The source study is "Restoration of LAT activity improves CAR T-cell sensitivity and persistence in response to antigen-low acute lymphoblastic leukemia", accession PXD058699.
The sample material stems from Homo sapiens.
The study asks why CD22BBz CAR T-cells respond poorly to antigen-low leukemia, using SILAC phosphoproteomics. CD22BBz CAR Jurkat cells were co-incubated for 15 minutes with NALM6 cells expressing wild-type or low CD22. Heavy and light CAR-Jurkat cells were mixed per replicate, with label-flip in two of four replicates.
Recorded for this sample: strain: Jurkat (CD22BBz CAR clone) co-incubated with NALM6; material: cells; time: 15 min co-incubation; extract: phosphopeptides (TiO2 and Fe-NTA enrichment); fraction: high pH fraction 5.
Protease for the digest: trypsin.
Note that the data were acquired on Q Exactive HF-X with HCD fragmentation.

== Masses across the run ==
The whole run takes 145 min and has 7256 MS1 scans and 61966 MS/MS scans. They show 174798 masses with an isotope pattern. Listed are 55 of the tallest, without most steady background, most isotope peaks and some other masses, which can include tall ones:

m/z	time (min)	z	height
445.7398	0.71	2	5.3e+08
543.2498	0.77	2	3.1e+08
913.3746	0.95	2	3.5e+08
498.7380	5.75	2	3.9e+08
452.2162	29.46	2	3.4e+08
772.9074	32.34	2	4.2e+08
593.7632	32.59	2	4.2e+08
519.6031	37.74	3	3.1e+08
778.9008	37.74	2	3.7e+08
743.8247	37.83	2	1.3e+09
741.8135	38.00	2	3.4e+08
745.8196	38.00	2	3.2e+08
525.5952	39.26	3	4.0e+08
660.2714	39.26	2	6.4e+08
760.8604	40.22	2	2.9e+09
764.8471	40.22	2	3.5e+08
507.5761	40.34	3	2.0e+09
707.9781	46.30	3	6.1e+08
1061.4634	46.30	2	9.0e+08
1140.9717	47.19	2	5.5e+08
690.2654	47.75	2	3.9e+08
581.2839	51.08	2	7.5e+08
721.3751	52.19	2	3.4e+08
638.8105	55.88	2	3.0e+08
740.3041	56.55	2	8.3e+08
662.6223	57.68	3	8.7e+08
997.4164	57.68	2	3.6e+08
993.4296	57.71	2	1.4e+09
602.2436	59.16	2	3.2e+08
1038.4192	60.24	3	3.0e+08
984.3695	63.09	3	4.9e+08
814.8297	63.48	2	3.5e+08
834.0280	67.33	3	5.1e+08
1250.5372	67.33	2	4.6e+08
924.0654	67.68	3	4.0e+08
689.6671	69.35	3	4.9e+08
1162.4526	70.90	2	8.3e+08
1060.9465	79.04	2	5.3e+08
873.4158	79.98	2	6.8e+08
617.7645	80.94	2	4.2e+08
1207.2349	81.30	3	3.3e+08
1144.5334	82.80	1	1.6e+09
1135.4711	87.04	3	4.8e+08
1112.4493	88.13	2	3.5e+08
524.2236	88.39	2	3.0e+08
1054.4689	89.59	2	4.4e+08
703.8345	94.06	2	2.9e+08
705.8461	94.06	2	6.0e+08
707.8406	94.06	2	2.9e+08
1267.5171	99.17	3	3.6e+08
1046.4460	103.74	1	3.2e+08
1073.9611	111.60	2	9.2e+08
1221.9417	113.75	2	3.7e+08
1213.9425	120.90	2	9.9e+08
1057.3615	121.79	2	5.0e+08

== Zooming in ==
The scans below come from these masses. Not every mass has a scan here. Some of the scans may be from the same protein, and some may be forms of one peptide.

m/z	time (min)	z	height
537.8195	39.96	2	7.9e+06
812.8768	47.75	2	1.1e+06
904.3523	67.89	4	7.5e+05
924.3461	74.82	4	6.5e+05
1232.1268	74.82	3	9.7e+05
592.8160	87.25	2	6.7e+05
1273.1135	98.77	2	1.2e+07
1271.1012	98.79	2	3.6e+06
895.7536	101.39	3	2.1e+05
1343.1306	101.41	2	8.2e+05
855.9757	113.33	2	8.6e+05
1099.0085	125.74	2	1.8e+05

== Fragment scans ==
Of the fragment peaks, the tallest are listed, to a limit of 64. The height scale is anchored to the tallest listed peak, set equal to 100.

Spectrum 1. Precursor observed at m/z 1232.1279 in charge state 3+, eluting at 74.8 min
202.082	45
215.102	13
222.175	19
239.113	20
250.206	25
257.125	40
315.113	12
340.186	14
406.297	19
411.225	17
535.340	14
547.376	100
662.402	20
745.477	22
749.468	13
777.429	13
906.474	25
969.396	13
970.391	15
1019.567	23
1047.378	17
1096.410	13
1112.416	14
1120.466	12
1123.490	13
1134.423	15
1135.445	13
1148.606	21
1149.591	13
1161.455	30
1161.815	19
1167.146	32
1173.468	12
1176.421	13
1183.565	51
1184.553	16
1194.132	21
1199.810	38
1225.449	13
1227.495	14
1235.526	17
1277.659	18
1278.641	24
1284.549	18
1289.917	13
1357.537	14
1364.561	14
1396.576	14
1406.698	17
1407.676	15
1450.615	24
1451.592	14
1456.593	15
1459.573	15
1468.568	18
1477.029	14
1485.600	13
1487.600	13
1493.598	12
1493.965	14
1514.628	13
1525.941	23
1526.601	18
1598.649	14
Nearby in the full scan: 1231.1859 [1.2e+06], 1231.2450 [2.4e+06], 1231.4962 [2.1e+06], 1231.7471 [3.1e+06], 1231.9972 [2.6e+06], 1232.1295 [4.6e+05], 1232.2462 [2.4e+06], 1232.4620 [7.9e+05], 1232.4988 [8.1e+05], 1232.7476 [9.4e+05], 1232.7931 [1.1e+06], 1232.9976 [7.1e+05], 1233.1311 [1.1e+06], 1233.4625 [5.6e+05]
Identified fragments: y2 +VK(+4) 250.206, y5 +PTV 547.376, y6 +D 662.402, y7 +D 777.429, y8 +E 906.474, y9 +L 1019.567, y10 +E 1148.606, y11 +E 1277.659, y12 +E 1406.698, b2 +VD 215.102
Match: VDEEDS(ph)DEESHHDEMS(ph)EQEEELEDDPTVVK(+4) 35%; VDEEDSDEES(ph)HHDEMS(ph)EQEEELEDDPTVVK(+4) 25%; VDEEDS(ph)DEES(ph)HHDEMSEQEEELEDDPTVVK(+4) 25%
The fragments leave the site open.
Source protein: Mitochondrial transcription rescue factor 1 (MTRES1, Q9P0P8)

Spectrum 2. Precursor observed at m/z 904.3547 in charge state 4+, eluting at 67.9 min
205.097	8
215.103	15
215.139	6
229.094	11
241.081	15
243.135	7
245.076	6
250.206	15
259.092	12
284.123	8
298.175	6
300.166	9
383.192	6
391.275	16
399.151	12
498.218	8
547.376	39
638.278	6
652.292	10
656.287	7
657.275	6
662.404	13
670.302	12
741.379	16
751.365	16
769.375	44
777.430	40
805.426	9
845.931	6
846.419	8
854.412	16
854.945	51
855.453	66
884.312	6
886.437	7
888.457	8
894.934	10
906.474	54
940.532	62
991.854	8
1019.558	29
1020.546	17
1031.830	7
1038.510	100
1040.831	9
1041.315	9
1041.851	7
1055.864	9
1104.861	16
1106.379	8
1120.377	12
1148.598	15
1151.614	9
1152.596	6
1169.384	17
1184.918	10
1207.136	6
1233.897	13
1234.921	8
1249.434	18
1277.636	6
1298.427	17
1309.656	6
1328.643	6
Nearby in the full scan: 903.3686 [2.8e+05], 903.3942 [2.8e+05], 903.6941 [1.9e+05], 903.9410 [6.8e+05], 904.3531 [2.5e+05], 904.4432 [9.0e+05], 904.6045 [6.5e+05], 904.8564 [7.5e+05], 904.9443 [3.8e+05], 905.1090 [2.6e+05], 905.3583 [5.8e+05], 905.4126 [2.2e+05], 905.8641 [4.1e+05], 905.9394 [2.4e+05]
Identified fragments: y2 +VK(+4) 250.206, y5 +PTV 547.376, y6 +D 662.404, y7 +D 777.430, y8 +E 906.474, y9 +L 1019.558, y10 +E 1148.598, y11 +E 1277.636, b2 +VD 215.103, b17++ 1040.831, b18++ +Q 1104.861, b19++ +E 1169.384, b20++ +E 1233.897, b21++ +E 1298.427, y8-H2O 888.457, b17-H3PO4++ 991.854, b17-H2O++ 1031.830, b18-H3PO4++ 1055.864, b20-H3PO4++ 1184.918, b21-H3PO4++ 1249.434, PTV internal 298.175
Match: VDEEDS(ph)DEESHHDEMSEQEEELEDDPTVVK(+4) 35%; VDEEDSDEES(ph)HHDEMSEQEEELEDDPTVVK(+4) 30%; VDEEDSDEESHHDEMS(ph)EQEEELEDDPTVVK(+4) 20%
The fragments leave the site open.
Source protein: Mitochondrial transcription rescue factor 1 (MTRES1, Q9P0P8)

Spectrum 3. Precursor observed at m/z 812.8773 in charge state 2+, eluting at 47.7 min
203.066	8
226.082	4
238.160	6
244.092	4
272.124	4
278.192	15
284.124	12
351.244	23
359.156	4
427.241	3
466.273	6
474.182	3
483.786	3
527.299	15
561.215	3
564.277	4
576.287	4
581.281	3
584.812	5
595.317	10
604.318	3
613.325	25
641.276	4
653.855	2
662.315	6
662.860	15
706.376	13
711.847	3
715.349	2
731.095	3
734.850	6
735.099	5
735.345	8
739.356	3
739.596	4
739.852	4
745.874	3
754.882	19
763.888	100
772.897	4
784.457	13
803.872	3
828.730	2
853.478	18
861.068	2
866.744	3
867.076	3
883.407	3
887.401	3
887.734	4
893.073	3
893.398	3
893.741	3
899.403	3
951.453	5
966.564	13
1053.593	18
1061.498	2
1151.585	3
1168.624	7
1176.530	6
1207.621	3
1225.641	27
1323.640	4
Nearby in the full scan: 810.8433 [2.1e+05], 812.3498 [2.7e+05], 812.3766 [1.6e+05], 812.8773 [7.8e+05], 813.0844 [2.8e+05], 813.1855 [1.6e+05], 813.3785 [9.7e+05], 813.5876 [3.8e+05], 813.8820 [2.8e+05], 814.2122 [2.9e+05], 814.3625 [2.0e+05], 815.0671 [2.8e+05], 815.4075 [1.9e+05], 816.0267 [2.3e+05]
Identified fragments: y2 +GR(+6) 238.160, y3 +L 351.244, y4 +D 466.273, y5 +E 595.317, y7 +GK(+4) 784.457, y8 +S(ph) 951.453, y10++ +SL 576.287, y12++ +GD 662.315, y13++ +V 711.847, b2 +DS 203.066, b4 +VG 359.156, b5 +D 474.182, b6 +S 561.215, y8-H3PO4 853.478, y8-H3PO4++ 427.241, y9-H3PO4 966.564, y9-H3PO4++ 483.786, y10-H3PO4 1053.593, y10-H3PO4++ 527.299, y11-H3PO4 1168.624, y11-H3PO4++ 584.812, y12-H3PO4 1225.641, y12-H3PO4++ 613.325, y13-H3PO4++ 662.860, y14-H3PO4++ 706.376, b3-H2O 284.124, b11-H3PO4 1061.498, b12-H3PO4 1176.530, prec-H3PO4++ 763.888, prec-H2O++ 803.872, VGD internal 272.124
Match: DSVGDSLS(ph)GK(+4)EDLGR(+6) 99%
Source protein: MAX gene-associated protein (MGA, Q8IWI9)

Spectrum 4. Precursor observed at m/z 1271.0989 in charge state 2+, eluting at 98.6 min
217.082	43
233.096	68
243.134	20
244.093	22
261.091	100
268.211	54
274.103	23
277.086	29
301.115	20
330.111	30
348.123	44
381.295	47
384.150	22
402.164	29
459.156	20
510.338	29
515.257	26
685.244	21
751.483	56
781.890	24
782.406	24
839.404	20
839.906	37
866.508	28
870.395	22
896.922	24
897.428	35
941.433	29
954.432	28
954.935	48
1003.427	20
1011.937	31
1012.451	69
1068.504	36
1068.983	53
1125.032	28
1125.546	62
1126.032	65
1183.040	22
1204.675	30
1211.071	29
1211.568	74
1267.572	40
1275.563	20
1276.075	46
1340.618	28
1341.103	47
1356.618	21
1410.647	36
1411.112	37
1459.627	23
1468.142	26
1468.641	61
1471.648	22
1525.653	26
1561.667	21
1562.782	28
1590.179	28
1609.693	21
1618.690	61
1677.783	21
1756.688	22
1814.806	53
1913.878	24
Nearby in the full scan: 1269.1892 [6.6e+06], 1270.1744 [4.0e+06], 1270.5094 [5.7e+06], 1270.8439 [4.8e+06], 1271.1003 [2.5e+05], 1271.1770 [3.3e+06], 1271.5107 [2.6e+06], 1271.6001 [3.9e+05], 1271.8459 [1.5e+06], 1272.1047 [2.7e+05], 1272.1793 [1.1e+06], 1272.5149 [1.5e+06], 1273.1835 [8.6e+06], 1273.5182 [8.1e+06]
Identified fragments: y8 870.395, y9 +A 941.433, y11 +AL 1125.546, y13 +AC(cam) 1356.618, y14 +D 1471.648, y17 +TNQ 1814.806, y18 +V 1913.878, b2 +TD 217.082, b4 +QG 402.164, y12-H2O 1267.572, y23-H2O++ 1211.568, b4-H2O 384.150
Match: TDQGILVTNQDAC(cam)ALASSVSS(ph)PVK 60%; TDQGILVTNQDAC(cam)ALASSVS(ph)SPVK 20%
The fragments leave the site open.
Source protein: MAX gene-associated protein (MGA, Q8IWI9), if the peptide is right

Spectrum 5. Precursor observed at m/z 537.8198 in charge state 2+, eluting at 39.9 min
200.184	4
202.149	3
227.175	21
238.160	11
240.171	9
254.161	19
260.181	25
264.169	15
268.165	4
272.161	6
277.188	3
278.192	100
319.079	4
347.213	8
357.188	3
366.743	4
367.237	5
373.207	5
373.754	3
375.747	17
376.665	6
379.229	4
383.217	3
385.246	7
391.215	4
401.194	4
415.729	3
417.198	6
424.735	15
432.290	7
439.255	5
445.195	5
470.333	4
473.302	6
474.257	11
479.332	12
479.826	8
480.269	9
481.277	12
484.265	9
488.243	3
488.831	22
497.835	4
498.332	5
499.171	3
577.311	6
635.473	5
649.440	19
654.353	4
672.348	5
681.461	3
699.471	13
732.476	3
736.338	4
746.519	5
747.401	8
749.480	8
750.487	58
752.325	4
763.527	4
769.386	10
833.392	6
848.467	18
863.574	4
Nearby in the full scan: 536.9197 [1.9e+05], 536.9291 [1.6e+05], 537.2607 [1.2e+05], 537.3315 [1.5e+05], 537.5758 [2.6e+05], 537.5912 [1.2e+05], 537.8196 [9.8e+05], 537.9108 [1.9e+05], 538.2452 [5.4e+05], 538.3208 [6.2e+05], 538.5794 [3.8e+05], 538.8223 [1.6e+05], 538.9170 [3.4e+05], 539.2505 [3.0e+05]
Identified fragments: y2 +PR(+6) 278.192, y3 +S(ph) 445.195, y4 +K(+4) 577.311, y7 +TGI 848.467, y7++ 424.735, y8++ +L 481.277, b2 +LL 227.175, b4 +TG 385.246, b5 +I 498.332, y2-H2O 260.181, y3-H3PO4 347.213, y4-H3PO4 479.332, y4-H3PO4++ 240.171, y6-H3PO4 649.440, y7-H3PO4 750.487, y7-H3PO4++ 375.747, y7-H2O++ 415.729, y8-H3PO4 863.574, y8-H3PO4++ 432.290, b4-H2O 367.237, b7-H3PO4 699.471, a5 470.333, prec-H3PO4++ 488.831, LTG internal 272.161
Match: LLTGIK(+4)S(ph)PR(+6) 99%
Source protein: MAX gene-associated protein (MGA, Q8IWI9)

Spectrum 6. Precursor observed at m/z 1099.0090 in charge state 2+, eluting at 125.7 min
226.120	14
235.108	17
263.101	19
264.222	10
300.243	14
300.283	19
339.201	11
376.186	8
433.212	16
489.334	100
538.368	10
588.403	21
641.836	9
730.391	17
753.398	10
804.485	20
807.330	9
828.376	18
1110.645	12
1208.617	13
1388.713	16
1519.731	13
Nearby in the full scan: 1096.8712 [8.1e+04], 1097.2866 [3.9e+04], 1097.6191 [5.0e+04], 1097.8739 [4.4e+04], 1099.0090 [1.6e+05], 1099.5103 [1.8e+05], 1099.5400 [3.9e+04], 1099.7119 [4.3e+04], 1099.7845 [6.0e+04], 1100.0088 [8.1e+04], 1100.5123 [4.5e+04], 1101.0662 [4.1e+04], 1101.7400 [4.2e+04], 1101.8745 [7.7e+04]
Identified fragments: y2 +LK(+4) 264.222, y4 +PQ 489.334, y5 +V 588.403, y7 +SE 804.485, b2 +DF 263.101, b3 +L 376.186, b4 +G 433.212, y13-H3PO4 1388.713, y14-H3PO4 1519.731, a2 235.108, PQ internal 226.120, PQL internal 339.201
Match: DFLGFMDTDS(ph)ALSEVPQLK(+4) 65%; DFLGFMDT(ph)DSALSEVPQLK(+4) 30%
The fragments leave the site open.
Source protein: MAX gene-associated protein (MGA, Q8IWI9)

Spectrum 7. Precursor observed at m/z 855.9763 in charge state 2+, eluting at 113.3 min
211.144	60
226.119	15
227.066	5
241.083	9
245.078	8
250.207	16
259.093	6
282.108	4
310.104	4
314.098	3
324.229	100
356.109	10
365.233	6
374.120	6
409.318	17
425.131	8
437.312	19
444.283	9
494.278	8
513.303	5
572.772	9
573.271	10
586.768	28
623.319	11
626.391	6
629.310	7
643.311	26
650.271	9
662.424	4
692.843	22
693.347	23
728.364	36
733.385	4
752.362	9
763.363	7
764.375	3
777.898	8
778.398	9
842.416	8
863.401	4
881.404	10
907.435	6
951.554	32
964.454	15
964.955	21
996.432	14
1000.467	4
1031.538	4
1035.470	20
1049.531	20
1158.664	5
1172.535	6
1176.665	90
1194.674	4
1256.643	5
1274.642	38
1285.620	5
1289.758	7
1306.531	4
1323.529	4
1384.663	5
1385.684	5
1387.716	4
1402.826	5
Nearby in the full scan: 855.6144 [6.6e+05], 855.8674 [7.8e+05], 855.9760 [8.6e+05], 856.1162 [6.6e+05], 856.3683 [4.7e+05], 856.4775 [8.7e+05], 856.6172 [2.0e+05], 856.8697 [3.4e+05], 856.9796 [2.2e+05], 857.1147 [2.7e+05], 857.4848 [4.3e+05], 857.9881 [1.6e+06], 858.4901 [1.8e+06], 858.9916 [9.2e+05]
Identified fragments: y4 444.283, y9 1049.531, y11 +PQ 1274.642, y12 +L 1387.716, b2 +PL 211.144, b3 +L 324.229, b4 +L 437.312, b6 +PQ 662.424, y5-H3PO4 513.303, y6-H3PO4 626.391, y9-H3PO4 951.554, y11-H3PO4 1176.665, y11-NH3++ 629.310, y12-H3PO4 1289.758, y13-H3PO4 1402.826, a4 409.318, PQ internal 226.119
Match: PLLLPQPEVLS(ph)PTVK 98%
Source protein: MAX gene-associated protein (MGA, Q8IWI9)

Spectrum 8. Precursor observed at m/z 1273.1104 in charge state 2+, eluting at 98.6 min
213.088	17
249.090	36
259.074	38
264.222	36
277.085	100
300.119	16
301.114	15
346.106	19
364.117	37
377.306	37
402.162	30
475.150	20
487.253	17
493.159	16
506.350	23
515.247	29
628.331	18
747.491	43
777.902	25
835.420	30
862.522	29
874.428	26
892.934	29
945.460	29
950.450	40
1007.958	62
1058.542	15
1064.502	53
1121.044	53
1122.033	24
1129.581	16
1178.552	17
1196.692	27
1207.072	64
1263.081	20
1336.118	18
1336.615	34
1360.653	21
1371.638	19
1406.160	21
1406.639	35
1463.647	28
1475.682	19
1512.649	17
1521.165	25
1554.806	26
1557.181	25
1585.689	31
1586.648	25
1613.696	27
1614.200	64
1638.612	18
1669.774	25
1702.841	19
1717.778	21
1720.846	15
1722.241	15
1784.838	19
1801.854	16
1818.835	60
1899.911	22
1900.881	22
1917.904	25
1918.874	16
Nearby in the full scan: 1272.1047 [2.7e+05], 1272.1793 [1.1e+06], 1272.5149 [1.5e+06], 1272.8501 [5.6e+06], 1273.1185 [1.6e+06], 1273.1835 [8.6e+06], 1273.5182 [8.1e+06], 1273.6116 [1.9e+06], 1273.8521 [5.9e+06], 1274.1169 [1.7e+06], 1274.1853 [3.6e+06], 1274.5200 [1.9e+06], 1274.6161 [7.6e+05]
Identified fragments: y8 874.428, y9 +A 945.460, y10 +L 1058.542, y11 +A 1129.581, y13 +AC(cam) 1360.653, y14 +D 1475.682, y16 +NQ 1717.778, y17 +T 1818.835, y18 +V 1917.904, b4 402.162, b5 +I 515.247, b6 +L 628.331, y17-H3PO4 1720.846, y18-NH3 1900.881, y18-H2O++ 950.450, a5 487.253, DQG internal 301.114
Match: TDQGILVTNQDAC(cam)ALASSVSS(ph)PVK(+4) 60%; TDQGILVTNQDAC(cam)ALASSVS(ph)SPVK(+4) 20%
The fragments leave the site open.
Source protein: MAX gene-associated protein (MGA, Q8IWI9), if the peptide is right

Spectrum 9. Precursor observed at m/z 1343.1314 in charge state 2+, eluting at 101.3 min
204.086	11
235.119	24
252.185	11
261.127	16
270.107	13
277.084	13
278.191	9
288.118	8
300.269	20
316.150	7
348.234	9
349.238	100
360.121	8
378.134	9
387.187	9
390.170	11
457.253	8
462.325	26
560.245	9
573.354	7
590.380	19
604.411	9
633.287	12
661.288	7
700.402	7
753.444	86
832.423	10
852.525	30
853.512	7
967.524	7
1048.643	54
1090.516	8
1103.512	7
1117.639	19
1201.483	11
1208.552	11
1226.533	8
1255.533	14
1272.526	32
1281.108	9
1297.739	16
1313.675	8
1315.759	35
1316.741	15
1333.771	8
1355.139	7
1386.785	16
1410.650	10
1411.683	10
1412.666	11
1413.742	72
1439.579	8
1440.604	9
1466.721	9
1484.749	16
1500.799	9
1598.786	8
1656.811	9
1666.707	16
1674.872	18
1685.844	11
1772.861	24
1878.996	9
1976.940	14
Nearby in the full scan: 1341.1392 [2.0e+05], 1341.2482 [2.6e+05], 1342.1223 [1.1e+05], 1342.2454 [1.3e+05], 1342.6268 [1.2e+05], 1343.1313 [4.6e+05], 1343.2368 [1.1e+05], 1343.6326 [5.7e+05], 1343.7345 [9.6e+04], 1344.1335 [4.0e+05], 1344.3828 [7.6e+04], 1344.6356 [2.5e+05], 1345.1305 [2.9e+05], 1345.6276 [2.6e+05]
Identified fragments: y2 +TK(+4) 252.185, y3 +P 349.238, y4 +L 462.325, y5 +Q 590.380, y6 +Y 753.444, y7 +V 852.525, y9 +PV 1048.643, y12 +PTS(ph) 1413.742, y13 +A 1484.749, y14 +N 1598.786, y15 +S 1685.844, y16 +S 1772.861, y18 +GF 1976.940, b2 +LM(ox) 261.127, b3 +E 390.170, b11 1201.483, b12 +A 1272.526, y5-NH3 573.354, y10-H3PO4 1117.639, y12-H3PO4 1315.759, y13-H3PO4 1386.785, y16-H3PO4 1674.872, y18-H3PO4 1878.996, b5-H2O 560.245, M(ox)E internal 277.084, M(ox)ET-H2O internal 360.121, M(ox)ET internal 378.134, PVVYQL internal 700.402
Match: LM(ox)ETSMGFSSNAPTS(ph)PVVYQLPTK(+4) 98%
Source protein: MAX gene-associated protein (MGA, Q8IWI9)

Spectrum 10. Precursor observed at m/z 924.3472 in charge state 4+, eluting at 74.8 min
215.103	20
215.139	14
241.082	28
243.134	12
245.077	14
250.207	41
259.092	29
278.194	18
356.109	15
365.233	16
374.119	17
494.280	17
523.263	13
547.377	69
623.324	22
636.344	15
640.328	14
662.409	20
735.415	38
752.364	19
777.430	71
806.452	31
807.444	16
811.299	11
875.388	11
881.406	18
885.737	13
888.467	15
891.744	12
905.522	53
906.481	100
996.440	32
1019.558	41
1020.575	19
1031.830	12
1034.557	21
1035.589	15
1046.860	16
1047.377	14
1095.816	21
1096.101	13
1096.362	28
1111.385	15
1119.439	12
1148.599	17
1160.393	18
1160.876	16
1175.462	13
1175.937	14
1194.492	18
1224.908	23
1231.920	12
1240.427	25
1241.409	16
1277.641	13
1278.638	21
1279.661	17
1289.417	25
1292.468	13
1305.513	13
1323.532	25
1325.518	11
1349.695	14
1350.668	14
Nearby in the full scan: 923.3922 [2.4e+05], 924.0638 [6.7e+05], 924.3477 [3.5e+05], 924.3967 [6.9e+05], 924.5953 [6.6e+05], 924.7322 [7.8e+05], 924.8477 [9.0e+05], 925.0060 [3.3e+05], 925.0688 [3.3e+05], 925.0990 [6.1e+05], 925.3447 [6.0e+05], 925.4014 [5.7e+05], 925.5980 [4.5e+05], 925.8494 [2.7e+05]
Identified fragments: y2 +VK(+4) 250.207, y5 +PTV 547.377, y6 +D 662.409, y7 +D 777.430, y8 +E 906.481, y9 +L 1019.558, y10 +E 1148.599, y11 +E 1277.641, b2 +VD 215.103, y8-H2O 888.467, b17-H3PO4++ 1031.830, b20-H3PO4++ 1224.908, b21-H3PO4++ 1289.417, DEE-H2O internal 356.109, DEE internal 374.119
Match: VDEEDS(ph)DEES(ph)HHDEMSEQEEELEDDPTVVK(+4) 35%; VDEEDS(ph)DEESHHDEMS(ph)EQEEELEDDPTVVK(+4) 30%; VDEEDSDEES(ph)HHDEMS(ph)EQEEELEDDPTVVK(+4) 25%
The fragments leave the site open.
Source protein: Mitochondrial transcription rescue factor 1 (MTRES1, Q9P0P8)

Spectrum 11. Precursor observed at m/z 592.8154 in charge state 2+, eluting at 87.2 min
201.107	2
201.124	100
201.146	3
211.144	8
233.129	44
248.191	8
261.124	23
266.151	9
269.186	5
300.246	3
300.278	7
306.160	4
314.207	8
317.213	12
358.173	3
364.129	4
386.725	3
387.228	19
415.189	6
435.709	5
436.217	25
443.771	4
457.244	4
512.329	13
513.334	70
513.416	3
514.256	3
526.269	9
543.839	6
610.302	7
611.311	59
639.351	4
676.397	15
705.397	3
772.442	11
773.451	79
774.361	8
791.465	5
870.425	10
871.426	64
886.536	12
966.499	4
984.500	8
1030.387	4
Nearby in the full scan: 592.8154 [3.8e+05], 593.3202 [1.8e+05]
Identified fragments: y2 +PK(+4) 248.191, y3 +S(ph) 415.189, y4 +V 514.256, y5 +P 611.311, y5++ 306.160, y7 +PY 871.426, y7++ 436.217, y8 +L 984.500, b2 +SI 201.124, b3 +L 314.207, y3-H3PO4 317.213, y5-H3PO4 513.334, y6-H3PO4 676.397, y7-H3PO4 773.451, y7-H3PO4++ 387.228, y8-H3PO4 886.536, y8-H2O 966.499, y8-H3PO4++ 443.771, LP internal 211.144, PY-CO internal 233.129, PY internal 261.124, PVS(ph) internal 364.129, PYPV internal 457.244
Match: SILPYPVS(ph)PK(+4) 99%
Source protein: MAX gene-associated protein (MGA, Q8IWI9)

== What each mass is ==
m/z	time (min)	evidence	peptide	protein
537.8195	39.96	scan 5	LLTGIK(+4)S(ph)PR(+6)	MGA
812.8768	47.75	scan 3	DSVGDSLS(ph)GK(+4)EDLGR(+6)	MGA
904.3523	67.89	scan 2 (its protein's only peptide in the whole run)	VDEEDS(ph)DEESHHDEMSEQEEELEDDPTVVK(+4) (site uncertain)	MTRES1 (rests on one peptide)
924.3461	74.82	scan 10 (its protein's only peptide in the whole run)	VDEEDS(ph)DEES(ph)HHDEMSEQEEELEDDPTVVK(+4) (site uncertain)	MTRES1 (rests on one peptide)
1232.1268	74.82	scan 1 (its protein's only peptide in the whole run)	VDEEDS(ph)DEESHHDEMS(ph)EQEEELEDDPTVVK(+4) (site uncertain)	MTRES1 (rests on one peptide)
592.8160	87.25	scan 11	SILPYPVS(ph)PK(+4)	MGA
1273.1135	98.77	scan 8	TDQGILVTNQDAC(cam)ALASSVSS(ph)PVK(+4) (uncertain)	MGA, if the peptide is right
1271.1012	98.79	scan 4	TDQGILVTNQDAC(cam)ALASSVSS(ph)PVK (uncertain)	MGA, if the peptide is right
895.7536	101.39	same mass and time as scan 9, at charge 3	LM(ox)ETSMGFSSNAPTS(ph)PVVYQLPTK(+4)	MGA
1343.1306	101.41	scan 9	LM(ox)ETSMGFSSNAPTS(ph)PVVYQLPTK(+4)	MGA
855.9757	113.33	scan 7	PLLLPQPEVLS(ph)PTVK	MGA
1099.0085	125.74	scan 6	DFLGFMDTDS(ph)ALSEVPQLK(+4) (site uncertain)	MGA

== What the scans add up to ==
- Scans 3, 5, 6, 7, 9 and 11: 6 peptides of MAX gene-associated protein (MGA, Q8IWI9). These scans cover residues 331-349, 571-585, 837-860, 917-926, 1185-1199 and 1202-1210 of its 3065 residues. Scans 4 and 8 may belong here too.